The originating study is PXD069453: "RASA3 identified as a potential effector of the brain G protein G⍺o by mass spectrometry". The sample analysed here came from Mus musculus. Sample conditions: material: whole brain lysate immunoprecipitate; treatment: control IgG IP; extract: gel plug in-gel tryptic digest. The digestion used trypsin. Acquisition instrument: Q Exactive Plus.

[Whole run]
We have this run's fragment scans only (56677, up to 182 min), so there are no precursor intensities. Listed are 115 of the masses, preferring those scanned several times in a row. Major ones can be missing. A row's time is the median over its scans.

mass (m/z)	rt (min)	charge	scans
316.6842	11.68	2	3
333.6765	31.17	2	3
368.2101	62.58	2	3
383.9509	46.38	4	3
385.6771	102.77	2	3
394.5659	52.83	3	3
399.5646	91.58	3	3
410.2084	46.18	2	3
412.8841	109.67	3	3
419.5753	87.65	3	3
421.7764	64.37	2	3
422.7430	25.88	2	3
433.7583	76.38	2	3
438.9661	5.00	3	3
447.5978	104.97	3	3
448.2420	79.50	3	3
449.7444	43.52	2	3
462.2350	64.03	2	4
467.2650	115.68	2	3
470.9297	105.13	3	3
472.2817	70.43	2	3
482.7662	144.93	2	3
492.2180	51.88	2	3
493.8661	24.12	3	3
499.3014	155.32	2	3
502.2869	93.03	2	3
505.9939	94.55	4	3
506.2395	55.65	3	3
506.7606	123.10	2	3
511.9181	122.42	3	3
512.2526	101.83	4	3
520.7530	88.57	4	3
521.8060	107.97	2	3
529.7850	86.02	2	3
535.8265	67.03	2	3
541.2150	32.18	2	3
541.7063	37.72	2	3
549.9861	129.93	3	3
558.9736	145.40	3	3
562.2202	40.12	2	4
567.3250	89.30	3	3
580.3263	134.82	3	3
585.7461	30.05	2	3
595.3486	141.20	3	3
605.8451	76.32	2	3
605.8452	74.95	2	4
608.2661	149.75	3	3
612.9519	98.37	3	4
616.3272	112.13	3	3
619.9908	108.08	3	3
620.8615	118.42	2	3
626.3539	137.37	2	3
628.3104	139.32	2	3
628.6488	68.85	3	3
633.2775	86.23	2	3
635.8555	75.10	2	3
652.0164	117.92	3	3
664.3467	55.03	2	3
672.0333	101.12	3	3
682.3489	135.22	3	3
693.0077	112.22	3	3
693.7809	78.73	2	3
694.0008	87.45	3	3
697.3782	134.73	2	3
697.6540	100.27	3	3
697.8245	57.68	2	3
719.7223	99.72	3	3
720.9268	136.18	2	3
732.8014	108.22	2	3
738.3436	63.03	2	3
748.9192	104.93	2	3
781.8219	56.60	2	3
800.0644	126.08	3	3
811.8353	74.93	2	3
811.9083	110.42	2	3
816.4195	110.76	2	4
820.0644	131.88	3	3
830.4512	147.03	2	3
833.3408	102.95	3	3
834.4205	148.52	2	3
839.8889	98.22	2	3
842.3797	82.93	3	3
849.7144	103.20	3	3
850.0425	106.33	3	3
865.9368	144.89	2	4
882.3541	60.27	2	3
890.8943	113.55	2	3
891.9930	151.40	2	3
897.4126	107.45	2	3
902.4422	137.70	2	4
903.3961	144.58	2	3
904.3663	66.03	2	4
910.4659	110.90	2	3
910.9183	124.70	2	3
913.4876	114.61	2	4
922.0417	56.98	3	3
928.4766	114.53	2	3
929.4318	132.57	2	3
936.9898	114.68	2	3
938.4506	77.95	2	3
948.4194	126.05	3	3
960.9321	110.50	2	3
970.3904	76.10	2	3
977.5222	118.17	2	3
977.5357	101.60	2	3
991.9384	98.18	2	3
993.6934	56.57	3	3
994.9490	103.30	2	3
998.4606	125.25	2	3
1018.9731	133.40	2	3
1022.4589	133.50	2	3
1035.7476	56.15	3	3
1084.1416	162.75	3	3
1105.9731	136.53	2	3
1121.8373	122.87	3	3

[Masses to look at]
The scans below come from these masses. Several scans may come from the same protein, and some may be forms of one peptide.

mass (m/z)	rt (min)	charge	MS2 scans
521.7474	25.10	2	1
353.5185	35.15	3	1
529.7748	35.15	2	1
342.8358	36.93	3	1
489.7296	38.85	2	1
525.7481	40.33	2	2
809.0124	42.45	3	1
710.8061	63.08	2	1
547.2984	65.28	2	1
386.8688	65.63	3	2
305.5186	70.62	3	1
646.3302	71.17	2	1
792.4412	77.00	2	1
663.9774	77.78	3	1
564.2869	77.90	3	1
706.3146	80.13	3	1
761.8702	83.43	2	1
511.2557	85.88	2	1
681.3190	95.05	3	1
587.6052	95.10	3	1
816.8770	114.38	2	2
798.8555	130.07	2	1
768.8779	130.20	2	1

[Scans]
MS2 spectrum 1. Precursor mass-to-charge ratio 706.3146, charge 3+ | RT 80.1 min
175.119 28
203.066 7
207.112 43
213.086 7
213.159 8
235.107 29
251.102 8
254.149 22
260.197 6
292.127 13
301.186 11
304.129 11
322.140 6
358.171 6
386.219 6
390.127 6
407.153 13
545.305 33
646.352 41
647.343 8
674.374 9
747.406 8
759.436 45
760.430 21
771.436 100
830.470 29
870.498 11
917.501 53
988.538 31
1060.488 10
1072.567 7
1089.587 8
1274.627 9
Peptide: SAYQDYDSDSDVPEELKR, probability 90%
From: Syndetin (Vps50, Q8CI71)
Ion assignments: 175.12: y1, 674.37: y5, 771.44: y6, 386.22: y6(2+), 870.50: y7, 1072.57: y9, 1274.63: y11, 322.14: b3, 304.13: b3-H2O, 407.15: int YQD

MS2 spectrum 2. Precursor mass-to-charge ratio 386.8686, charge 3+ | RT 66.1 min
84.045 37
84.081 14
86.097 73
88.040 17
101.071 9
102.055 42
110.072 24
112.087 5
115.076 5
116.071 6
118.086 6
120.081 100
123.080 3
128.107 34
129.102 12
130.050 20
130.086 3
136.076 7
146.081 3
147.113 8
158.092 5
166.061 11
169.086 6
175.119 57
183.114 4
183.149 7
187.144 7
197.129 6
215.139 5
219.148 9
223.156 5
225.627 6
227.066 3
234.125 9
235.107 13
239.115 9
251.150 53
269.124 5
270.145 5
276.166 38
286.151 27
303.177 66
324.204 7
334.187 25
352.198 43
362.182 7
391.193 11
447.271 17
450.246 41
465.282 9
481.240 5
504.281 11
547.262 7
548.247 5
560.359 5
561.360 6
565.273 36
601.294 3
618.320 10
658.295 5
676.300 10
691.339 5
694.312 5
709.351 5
Peptide: IHTLEDFQR, probability 99%
From: 3-hydroxyacyl-CoA dehydrogenase type-2 (Hsd17b10, A2AFQ2)
Ion assignments: 175.12: y1, 303.18: y2, 450.25: y3, 225.63: y3(2+), 565.27: y4, 694.31: y5, 251.15: b2, 352.20: b3, 465.28: b4, 709.35: b6, 158.09: y1-NH3, 286.15: y2-NH3, 547.26: y4-H2O, 548.25: y4-NH3, 676.30: y5-H2O, 334.19: b3-H2O, 447.27: b4-H2O, 691.34: b6-H2O, 223.16: a2, 324.20: a3, 187.14: int TL-CO, 197.13: int TL-H2O, 215.14: int TL, 239.12: int HT, 481.24: int HTLE, 84.05: immonium E-H2O, 86.10: immonium L/I, 88.04: immonium D, 101.07: immonium Q, 102.06: immonium E, 110.07: immonium H, 112.09: immonium R-NH3, 120.08: immonium F

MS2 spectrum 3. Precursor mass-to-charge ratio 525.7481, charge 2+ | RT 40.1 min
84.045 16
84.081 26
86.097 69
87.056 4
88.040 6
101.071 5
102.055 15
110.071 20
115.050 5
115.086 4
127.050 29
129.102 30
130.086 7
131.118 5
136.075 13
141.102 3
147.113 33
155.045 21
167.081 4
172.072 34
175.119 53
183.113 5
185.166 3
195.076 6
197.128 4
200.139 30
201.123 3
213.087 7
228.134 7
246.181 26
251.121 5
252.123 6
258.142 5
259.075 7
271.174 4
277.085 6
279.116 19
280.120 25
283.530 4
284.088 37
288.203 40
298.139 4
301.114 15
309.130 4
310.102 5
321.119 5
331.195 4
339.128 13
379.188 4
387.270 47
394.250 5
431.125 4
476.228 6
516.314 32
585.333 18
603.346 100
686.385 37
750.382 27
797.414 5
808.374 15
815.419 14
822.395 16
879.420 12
Peptide: GNEM(+15.99)SEVLR, probability 99%
From: V-type proton ATPase catalytic subunit A (Atp6v1a, P50516)
Ion assignments: 175.12: y1, 288.20: y2, 387.27: y3, 516.31: y4, 603.35: y5, 750.38: y6, 879.42: y7, 172.07: b2, 301.11: b3, 271.17: y2-NH3, 585.33: y5-H2O, 686.39: y6-CH4SO, 155.05: b2-NH3, 284.09: b3-NH3, 431.13: b4-NH3, 259.08: int EM(+15.99)-H2O, 277.09: int EM(+15.99), 84.05: immonium E-H2O, 86.10: immonium L/I, 87.06: immonium N, 102.06: immonium E

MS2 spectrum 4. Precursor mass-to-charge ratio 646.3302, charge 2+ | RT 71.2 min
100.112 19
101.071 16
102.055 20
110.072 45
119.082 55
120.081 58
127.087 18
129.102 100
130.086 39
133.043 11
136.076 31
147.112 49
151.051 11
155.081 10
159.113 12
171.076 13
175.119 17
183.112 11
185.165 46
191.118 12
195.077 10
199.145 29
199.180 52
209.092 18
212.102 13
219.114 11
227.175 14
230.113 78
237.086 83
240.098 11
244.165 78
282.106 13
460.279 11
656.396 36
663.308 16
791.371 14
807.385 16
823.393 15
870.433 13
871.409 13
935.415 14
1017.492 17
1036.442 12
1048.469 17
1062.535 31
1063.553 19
Peptide: TQYENPVLEAK, probability 75%
From: Membrane-associated guanylate kinase, WW and PDZ domain-containing protein 1 (Magi1, Q6RHR9), if the peptide is right
Ion assignments: 147.11: y1, 460.28: y4, 656.40: y6, 1062.54: y9, 230.11: b2, 129.10: y1-H2O, 130.09: y1-NH3, 212.10: b2-H2O, 101.07: immonium Q, 102.06: immonium E, 136.08: immonium Y

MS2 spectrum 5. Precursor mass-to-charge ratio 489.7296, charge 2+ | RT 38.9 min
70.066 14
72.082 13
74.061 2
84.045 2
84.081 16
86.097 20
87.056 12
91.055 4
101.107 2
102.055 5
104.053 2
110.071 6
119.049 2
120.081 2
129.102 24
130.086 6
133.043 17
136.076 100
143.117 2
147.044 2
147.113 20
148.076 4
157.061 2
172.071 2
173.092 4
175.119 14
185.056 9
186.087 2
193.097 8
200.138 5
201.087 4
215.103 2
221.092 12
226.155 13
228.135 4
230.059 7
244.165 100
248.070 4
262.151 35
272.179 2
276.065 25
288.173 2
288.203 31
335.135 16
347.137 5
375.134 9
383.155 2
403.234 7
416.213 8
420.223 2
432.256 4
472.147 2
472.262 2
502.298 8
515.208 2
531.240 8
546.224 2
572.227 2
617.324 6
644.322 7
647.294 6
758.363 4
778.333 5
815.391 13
Peptide: YGNLDGDPK, probability 99%
From: Phosphatidylinositol-3-phosphate phosphatase MTMR7 (Mtmr7, Q9Z2C9)
Ion assignments: 147.11: y1, 244.17: y2, 416.21: y4, 531.24: y5, 644.32: y6, 758.36: y7, 815.39: y8, 221.09: b2, 335.14: b3, 129.10: y1-H2O, 130.09: y1-NH3, 226.16: y2-H2O, 546.22: b5-NH3, 193.10: a2, 172.07: int GN, 200.14: int NL-CO, 228.14: int NL, 70.07: immonium P, 84.08: immonium K-NH3, 86.10: immonium L/I, 87.06: immonium N, 101.11: immonium K, 136.08: immonium Y

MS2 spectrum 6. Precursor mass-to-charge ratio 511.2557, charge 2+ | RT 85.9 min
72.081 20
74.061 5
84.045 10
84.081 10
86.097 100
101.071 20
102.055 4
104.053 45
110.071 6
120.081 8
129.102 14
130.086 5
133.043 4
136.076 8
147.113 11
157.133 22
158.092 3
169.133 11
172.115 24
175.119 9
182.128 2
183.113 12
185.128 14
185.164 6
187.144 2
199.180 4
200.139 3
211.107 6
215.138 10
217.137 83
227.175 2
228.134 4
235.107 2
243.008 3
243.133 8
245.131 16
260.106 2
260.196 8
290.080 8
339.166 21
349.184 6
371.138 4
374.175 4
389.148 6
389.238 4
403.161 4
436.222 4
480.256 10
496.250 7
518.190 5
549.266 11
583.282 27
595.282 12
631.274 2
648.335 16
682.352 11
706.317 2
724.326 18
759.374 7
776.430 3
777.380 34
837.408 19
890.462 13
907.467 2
Peptide: MLEVC(+57.02)ELK, probability 99%
From: Phosphatidylinositol-3-phosphate phosphatase MTMR7 (Mtmr7, Q9Z2C9)
Ion assignments: 147.11: y1, 260.20: y2, 389.24: y3, 549.27: y4, 648.34: y5, 777.38: y6, 890.46: y7, 245.13: b2, 374.18: b3, 129.10: y1-H2O, 130.09: y1-NH3, 759.37: y6-H2O, 217.14: a2, 215.14: int LE-CO, 243.13: int LE, 260.11: int VC(+57.02), 290.08: int C(+57.02)E, 371.14: int EVC(+57.02)-H2O, 389.15: int EVC(+57.02), 403.16: int C(+57.02)EL, 518.19: int EVC(+57.02)E, 72.08: immonium V, 84.05: immonium E-H2O, 84.08: immonium K-NH3, 86.10: immonium L/I, 102.06: immonium E, 104.05: immonium M, 133.04: immonium C(cam)

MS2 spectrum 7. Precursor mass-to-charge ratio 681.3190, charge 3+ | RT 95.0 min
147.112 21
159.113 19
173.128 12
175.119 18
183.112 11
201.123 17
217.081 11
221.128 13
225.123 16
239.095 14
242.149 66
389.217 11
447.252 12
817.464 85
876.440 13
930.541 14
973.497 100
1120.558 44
Peptide: not identified

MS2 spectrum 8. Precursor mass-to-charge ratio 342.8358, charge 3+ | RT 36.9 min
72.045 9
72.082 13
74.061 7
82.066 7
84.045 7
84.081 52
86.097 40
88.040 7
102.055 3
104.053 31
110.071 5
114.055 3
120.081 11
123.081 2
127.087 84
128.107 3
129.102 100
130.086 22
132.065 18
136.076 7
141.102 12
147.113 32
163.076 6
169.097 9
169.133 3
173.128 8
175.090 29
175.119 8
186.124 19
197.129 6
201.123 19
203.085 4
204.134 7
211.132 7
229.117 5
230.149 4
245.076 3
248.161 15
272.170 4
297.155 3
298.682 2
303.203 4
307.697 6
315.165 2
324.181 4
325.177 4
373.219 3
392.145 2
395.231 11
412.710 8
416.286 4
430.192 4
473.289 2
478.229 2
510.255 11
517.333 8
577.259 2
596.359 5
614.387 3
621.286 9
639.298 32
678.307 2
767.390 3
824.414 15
Peptide: AMGKEDFTK, probability 99%
From: Dihydropyrimidinase-related protein 5 (Dpysl5, Q9EQF6)
Ion assignments: 147.11: y1, 74.06: y1(2+), 248.16: y2, 395.23: y3, 510.26: y4, 639.30: y5, 767.39: y6, 824.41: y7, 412.71: y7(2+), 478.23: y8(2+), 203.09: b2, 129.10: y1-H2O, 130.09: y1-NH3, 230.15: y2-H2O, 621.29: y5-H2O, 175.09: a2, 297.16: int GKE-H2O, 315.17: int GKE, 392.15: int EDF, 430.19: int GKED, 84.05: immonium E-H2O, 84.08: immonium K-NH3, 88.04: immonium D, 102.06: immonium E, 104.05: immonium M, 120.08: immonium F

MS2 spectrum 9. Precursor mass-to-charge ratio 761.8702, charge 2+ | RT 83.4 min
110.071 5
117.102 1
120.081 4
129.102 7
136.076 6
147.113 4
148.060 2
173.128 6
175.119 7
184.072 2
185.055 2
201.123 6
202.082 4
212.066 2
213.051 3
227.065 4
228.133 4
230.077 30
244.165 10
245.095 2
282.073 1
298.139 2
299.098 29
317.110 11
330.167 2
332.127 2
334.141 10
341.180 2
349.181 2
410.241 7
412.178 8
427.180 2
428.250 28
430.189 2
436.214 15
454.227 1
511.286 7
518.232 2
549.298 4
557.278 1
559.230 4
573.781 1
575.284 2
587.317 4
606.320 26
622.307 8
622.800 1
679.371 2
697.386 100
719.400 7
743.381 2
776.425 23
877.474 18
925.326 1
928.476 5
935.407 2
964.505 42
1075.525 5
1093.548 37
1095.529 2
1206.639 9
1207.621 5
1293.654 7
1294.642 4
Peptide: NDSLESTGLGLSSSR, probability 99%
From: Syndetin (Vps50, Q8CI71)
Ion assignments: 175.12: y1, 349.18: y3, 436.21: y4, 549.30: y5, 606.32: y6, 719.40: y7, 776.43: y8, 877.47: y9, 964.51: y10, 1093.55: y11, 1206.64: y12, 1293.65: y13, 230.08: b2, 317.11: b3, 430.19: b4, 559.23: b5, 1075.53: y11-H2O, 212.07: b2-H2O, 213.05: b2-NH3, 299.10: b3-H2O, 412.18: b4-H2O, 202.08: a2, 173.13: int SL-CO, 201.12: int SL, 228.13: int GLG, 330.17: int SLE

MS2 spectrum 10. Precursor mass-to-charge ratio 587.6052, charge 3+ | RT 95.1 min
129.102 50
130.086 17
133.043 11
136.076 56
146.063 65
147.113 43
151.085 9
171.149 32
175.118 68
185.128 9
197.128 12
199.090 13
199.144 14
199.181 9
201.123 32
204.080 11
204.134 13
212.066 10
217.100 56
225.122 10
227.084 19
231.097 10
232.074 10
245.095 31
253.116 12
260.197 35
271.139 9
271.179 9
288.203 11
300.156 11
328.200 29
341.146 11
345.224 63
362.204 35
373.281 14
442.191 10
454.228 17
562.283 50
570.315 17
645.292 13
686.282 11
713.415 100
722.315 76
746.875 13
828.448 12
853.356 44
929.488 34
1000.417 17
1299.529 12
Peptide: VVYENGVFMC(+57.02)AEGTGK, probability 99%
From: Dihydropyrimidinase-related protein 5 (Dpysl5, Q9EQF6)
Ion assignments: 147.11: y1, 204.13: y2, 562.28: y6, 722.32: y7, 853.36: y8, 1000.42: y9, 199.14: b2, 362.20: b3, 129.10: y1-H2O, 130.09: y1-NH3, 645.29: b6-NH3, 171.15: a2, 271.14: int NGV, 133.04: immonium C(cam), 136.08: immonium Y

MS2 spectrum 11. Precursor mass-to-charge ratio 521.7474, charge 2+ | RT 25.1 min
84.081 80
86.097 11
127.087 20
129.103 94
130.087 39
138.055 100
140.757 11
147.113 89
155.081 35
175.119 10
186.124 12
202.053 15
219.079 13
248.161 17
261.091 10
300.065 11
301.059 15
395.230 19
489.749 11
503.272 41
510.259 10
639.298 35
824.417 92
Compared with scan 8, the neutral mass is about 15.99 Da heavier. The peaks in common include that scan's y1, y2, y3, y4, y5 and y7. Moved by the same mass: that scan's b2 to 219.08.
Peptide: AM(+15.99)GKEDFTK, probability 99%
From: Dihydropyrimidinase-related protein 5 (Dpysl5, Q9EQF6)
Ion assignments: 147.11: y1, 248.16: y2, 395.23: y3, 510.26: y4, 639.30: y5, 824.42: y7, 219.08: b2, 129.10: y1-H2O, 130.09: y1-NH3, 155.08: b2-CH4SO, 489.75: precursor-CH4SO(2+), 84.08: immonium K-NH3

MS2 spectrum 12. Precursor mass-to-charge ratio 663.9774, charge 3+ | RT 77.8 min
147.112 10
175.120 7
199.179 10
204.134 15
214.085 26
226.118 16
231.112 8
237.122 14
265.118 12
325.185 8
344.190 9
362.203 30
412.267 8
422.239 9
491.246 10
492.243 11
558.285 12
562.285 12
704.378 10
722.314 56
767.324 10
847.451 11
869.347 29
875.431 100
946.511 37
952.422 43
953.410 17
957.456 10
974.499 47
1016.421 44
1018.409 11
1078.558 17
Against scan 10, this peptide measures about 229.12 Da heavier. The peaks in common include that scan's y1, y2, y6 and y7.
Peptide: GRVVYENGVFM(+15.99)C(+57.02)AEGTGK, probability 99%
From: Dihydropyrimidinase-related protein 5 (Dpysl5, Q9EQF6)
Ion assignments: 147.11: y1, 204.13: y2, 362.20: y4, 491.25: y5, 562.29: y6, 722.31: y7, 869.35: y8, 1016.42: y9, 412.27: b4, 704.38: b6, 875.43: b8, 974.50: b9, 344.19: y4-H2O, 237.12: y5-H2O(2+), 952.42: y9-CH4SO, 946.51: a9

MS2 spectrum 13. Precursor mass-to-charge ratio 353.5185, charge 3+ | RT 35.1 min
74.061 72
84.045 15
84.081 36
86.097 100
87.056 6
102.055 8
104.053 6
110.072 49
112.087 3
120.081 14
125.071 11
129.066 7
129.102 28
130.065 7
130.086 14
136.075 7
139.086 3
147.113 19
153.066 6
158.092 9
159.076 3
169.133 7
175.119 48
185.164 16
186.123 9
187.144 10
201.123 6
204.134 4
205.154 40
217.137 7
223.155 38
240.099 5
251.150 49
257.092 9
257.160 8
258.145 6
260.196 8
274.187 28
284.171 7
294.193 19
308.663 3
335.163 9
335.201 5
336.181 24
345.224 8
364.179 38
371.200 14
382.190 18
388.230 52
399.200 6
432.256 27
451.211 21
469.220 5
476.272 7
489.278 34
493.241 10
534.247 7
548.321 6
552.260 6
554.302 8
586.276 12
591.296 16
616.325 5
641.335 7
Peptide: HIMSTTNVR, probability 99%
From: Vesicular glutamate transporter 1 (Slc17a7, Q3TXX4)
Ion assignments: 175.12: y1, 274.19: y2, 388.23: y3, 489.28: y4, 251.15: b2, 382.19: b3, 469.22: b4, 158.09: y1-NH3, 257.16: y2-NH3, 371.20: y3-NH3, 364.18: b3-H2O, 451.21: b4-H2O, 552.26: b5-H2O, 223.16: a2, 74.06: immonium T, 86.10: immonium L/I, 87.06: immonium N, 104.05: immonium M, 110.07: immonium H, 112.09: immonium R-NH3

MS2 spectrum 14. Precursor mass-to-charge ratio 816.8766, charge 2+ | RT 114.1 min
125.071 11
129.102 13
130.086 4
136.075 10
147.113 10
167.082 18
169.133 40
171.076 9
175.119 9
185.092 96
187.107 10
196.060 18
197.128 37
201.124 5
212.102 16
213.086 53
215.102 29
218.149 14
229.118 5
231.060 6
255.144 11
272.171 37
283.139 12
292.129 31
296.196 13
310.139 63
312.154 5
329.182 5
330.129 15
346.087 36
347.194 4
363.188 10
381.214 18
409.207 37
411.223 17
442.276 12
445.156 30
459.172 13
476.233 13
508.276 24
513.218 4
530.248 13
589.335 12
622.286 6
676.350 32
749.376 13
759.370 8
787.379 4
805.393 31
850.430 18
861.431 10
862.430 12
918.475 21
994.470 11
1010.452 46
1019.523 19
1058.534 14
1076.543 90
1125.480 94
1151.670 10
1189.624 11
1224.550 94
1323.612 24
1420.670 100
Peptide: DPPVVDC(+57.02)TC(+57.02)FGLPR, probability 99%
From: Vesicular glutamate transporter 1 (Slc17a7, Q3TXX4)
Ion assignments: 175.12: y1, 272.17: y2, 442.28: y4, 749.38: y6, 850.43: y7, 1010.45: y8, 1125.48: y9, 1224.55: y10, 1323.61: y11, 1420.67: y12, 759.37: y13(2+), 213.09: b2, 310.14: b3, 409.21: b4, 508.28: b5, 255.14: y2-NH3, 292.13: b3-H2O, 185.09: a2, 381.21: a4, 169.13: int PV-CO, 187.11: int VD-CO, 197.13: int PV, 215.10: int VD, 296.20: int PVV, 411.22: int PVVD

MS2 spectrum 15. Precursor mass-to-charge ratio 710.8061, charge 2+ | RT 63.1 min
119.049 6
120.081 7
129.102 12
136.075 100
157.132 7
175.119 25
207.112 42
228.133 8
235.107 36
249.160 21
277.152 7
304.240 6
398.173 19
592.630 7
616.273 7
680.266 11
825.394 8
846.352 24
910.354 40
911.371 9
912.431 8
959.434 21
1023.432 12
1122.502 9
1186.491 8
Peptide: AYYLTENDM(+15.99)ER, probability 99%
From: Syndetin (Vps50, Q8CI71)
Ion assignments: 175.12: y1, 680.27: y5, 910.35: y7, 1023.43: y8, 1186.49: y9, 235.11: b2, 398.17: b3, 846.35: y7-CH4SO, 959.43: y8-CH4SO, 1122.50: y9-CH4SO, 207.11: a2, 249.16: int YL-CO, 277.15: int YL, 136.08: immonium Y

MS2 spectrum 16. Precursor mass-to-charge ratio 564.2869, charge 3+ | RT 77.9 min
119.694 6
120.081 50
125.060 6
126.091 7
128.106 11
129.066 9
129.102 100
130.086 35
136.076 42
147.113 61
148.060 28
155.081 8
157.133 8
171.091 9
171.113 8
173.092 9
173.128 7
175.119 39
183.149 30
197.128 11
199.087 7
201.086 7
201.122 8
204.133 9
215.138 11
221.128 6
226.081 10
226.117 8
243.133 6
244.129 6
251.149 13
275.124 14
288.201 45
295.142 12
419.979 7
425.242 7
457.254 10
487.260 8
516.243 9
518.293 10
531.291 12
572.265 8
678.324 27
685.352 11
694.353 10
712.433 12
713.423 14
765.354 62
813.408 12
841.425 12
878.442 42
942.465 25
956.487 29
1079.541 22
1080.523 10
Peptide: AEKDQLQLSC(+57.02)TELR, probability 99%
From: Cytospin-B (Specc1, Q5SXY1)
Ion assignments: 175.12: y1, 288.20: y2, 518.29: y4, 678.32: y5, 765.35: y6, 878.44: y7, 201.09: b2, 572.27: b5, 685.35: b6, 813.41: b7, 173.09: a2

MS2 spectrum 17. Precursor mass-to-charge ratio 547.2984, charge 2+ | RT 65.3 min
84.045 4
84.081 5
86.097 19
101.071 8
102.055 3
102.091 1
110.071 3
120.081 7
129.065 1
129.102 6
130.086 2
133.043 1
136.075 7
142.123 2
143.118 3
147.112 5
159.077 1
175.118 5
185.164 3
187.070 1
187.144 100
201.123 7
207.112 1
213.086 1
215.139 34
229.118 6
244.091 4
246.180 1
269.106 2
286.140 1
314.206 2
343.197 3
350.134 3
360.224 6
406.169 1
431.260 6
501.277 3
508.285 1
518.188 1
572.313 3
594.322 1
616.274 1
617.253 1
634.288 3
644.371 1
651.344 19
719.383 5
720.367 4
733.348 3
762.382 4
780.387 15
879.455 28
Peptide: TIVEGYANVK, probability 99%
From: Syndetin (Vps50, Q8CI71)
Ion assignments: 147.11: y1, 246.18: y2, 360.22: y3, 431.26: y4, 594.32: y5, 651.34: y6, 780.39: y7, 879.46: y8, 215.14: b2, 314.21: b3, 129.10: y1-H2O, 130.09: y1-NH3, 343.20: y3-NH3, 762.38: y7-H2O, 187.14: a2, 159.08: int EG-CO, 187.07: int EG, 201.12: int VE-CO, 229.12: int VE, 286.14: int VEG, 350.13: int EGY, 406.17: int GYAN, 84.05: immonium E-H2O, 84.08: immonium K-NH3, 86.10: immonium L/I, 102.06: immonium E, 136.08: immonium Y

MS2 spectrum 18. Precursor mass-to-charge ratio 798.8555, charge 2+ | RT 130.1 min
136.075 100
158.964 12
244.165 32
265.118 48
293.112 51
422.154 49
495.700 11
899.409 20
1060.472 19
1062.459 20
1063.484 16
Peptide: YEELYC(+57.02)FSFNPK, probability 90%
From: Phosphatidylinositol-3-phosphate phosphatase MTMR7 (Mtmr7, Q9Z2C9)
Ion assignments: 244.17: y2, 899.41: y7, 1062.46: y8, 293.11: b2, 422.15: b3, 265.12: a2, 136.08: immonium Y

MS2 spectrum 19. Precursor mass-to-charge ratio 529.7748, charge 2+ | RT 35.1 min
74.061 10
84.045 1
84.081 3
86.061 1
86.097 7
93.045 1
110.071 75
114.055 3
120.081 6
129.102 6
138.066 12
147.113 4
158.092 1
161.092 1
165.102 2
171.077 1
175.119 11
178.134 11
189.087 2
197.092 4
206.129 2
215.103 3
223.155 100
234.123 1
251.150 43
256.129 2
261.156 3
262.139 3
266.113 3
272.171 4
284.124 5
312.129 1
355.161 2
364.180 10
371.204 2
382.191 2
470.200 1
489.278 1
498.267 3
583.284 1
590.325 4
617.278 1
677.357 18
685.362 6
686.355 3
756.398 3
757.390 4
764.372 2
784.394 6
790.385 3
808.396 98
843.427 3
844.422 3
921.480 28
Same neutral mass as scan 13, at another charge and at about the same time. The peaks in common include scan 13's b2, b3, y1 and y4.
Peptide: HIMSTTNVR, probability 99%
From: Vesicular glutamate transporter 1 (Slc17a7, Q3TXX4)
Ion assignments: 175.12: y1, 489.28: y4, 590.33: y5, 677.36: y6, 808.40: y7, 921.48: y8, 251.15: b2, 382.19: b3, 158.09: y1-NH3, 371.20: y3-NH3, 790.39: y7-H2O, 364.18: b3-H2O, 223.16: a2, 161.09: int ST-CO, 171.08: int ST-H2O, 189.09: int ST, 74.06: immonium T, 86.10: immonium L/I, 110.07: immonium H

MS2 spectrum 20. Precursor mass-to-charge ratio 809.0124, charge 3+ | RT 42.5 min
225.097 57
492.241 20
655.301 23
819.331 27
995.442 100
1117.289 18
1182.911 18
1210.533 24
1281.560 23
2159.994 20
Peptide: HSGFSTSDHSTANTPQDYSGNSK, probability 90%
From: Phosphatidylinositol-3-phosphate phosphatase MTMR7 (Mtmr7, Q9Z2C9)
Ion assignments: 492.24: y5, 655.30: y6, 995.44: y9, 1210.53: y11, 1281.56: y12, 225.10: b2, 819.33: b8

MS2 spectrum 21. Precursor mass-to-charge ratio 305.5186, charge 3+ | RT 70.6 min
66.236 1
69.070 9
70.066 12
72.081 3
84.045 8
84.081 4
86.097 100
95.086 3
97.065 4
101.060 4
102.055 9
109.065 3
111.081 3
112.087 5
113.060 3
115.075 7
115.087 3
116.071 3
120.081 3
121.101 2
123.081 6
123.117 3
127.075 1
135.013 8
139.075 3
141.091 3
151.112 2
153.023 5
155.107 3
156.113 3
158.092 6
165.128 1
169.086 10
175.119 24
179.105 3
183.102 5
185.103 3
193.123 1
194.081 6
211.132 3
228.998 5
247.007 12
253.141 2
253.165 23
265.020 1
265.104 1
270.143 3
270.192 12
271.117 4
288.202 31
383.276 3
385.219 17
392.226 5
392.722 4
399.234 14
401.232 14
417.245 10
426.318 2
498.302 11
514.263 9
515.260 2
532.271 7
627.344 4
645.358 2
Peptide: IRLDELR, probability 99%
From: Syndetin (Vps50, Q8CI71)
Ion assignments: 175.12: y1, 288.20: y2, 417.25: y3, 532.27: y4, 645.36: y5, 401.23: y6(2+), 270.19: b2, 383.28: b3, 498.30: b4, 627.34: b5, 158.09: y1-NH3, 399.23: y3-H2O, 514.26: y4-H2O, 392.23: y6-H2O(2+), 392.72: y6-NH3(2+), 253.17: b2-NH3, 385.22: int RLD, 84.05: immonium E-H2O, 86.10: immonium L/I, 102.06: immonium E, 112.09: immonium R-NH3

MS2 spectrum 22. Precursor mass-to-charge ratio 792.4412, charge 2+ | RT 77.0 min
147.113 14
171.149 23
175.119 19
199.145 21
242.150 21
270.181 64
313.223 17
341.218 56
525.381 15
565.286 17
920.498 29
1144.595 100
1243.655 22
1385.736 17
Peptide: VVAAVSHELITSTTR, probability 99%
From: Huntingtin (Htt, P42859)
Ion assignments: 175.12: y1, 565.29: y5, 920.50: y8, 1144.60: y10, 1243.66: y11, 1385.74: y13, 199.15: b2, 270.18: b3, 341.22: b4, 171.15: a2, 313.22: a4, 242.15: int VAA

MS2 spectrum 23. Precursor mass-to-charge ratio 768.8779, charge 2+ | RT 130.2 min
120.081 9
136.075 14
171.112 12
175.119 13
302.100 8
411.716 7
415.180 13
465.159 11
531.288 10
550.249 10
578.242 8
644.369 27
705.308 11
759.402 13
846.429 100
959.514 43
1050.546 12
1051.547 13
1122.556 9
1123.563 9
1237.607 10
Peptide: IGEDYISDLDQLR, probability 99%
From: Glycogen phosphorylase, muscle form (Pygm, Q9WUB3)
Ion assignments: 175.12: y1, 531.29: y4, 644.37: y5, 759.40: y6, 846.43: y7, 959.51: y8, 1237.61: y10, 171.11: b2, 415.18: b4, 578.24: b5, 550.25: a5, 302.10: int GED, 465.16: int GEDY, 136.08: immonium Y

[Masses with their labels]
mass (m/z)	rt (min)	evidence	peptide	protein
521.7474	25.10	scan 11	AM(+15.99)GKEDFTK	Dpysl5
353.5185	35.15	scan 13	HIMSTTNVR	Slc17a7
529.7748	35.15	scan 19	HIMSTTNVR	Slc17a7
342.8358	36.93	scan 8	AMGKEDFTK	Dpysl5
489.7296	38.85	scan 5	YGNLDGDPK	Mtmr7
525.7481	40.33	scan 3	GNEM(+15.99)SEVLR	Atp6v1a
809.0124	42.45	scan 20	HSGFSTSDHSTANTPQDYSGNSK	Mtmr7
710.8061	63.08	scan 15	AYYLTENDM(+15.99)ER	Vps50
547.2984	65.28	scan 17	TIVEGYANVK	Vps50
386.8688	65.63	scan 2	IHTLEDFQR	Hsd17b10
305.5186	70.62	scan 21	IRLDELR	Vps50
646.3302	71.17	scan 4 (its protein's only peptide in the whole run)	TQYENPVLEAK (uncertain)	Magi1, if the peptide is right (rests on one peptide)
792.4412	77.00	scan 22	VVAAVSHELITSTTR	Htt
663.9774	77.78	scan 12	GRVVYENGVFM(+15.99)C(+57.02)AEGTGK	Dpysl5
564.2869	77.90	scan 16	AEKDQLQLSC(+57.02)TELR	Specc1
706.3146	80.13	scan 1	SAYQDYDSDSDVPEELKR	Vps50
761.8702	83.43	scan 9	NDSLESTGLGLSSSR	Vps50
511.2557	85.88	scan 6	MLEVC(+57.02)ELK	Mtmr7
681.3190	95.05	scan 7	unknown	-
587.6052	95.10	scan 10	VVYENGVFMC(+57.02)AEGTGK	Dpysl5
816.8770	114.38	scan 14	DPPVVDC(+57.02)TC(+57.02)FGLPR	Slc17a7
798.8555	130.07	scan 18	YEELYC(+57.02)FSFNPK	Mtmr7
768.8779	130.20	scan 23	IGEDYISDLDQLR	Pygm

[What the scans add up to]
- Scans 1, 9, 15, 17 and 21: 5 peptides of Syndetin (Vps50, Q8CI71). These scans cover residues 455-461, 552-569, 657-671, 858-867 and 909-919 of its 964 residues.
- Scans 5, 6, 18 and 20: 4 peptides of Phosphatidylinositol-3-phosphate phosphatase MTMR7 (Mtmr7, Q9Z2C9). These scans cover residues 106-117, 286-293, 385-393 and 565-587 of its 660 residues.
- Scans 8, 10, 11 and 12: 3 peptides of Dihydropyrimidinase-related protein 5 (Dpysl5, Q9EQF6). These scans cover residues 335-343 and 443-460 of its 564 residues.
- Scans 13, 14 and 19: 2 peptides of Vesicular glutamate transporter 1 (Slc17a7, Q3TXX4). These scans cover residues 48-61 and 369-377 of its 560 residues.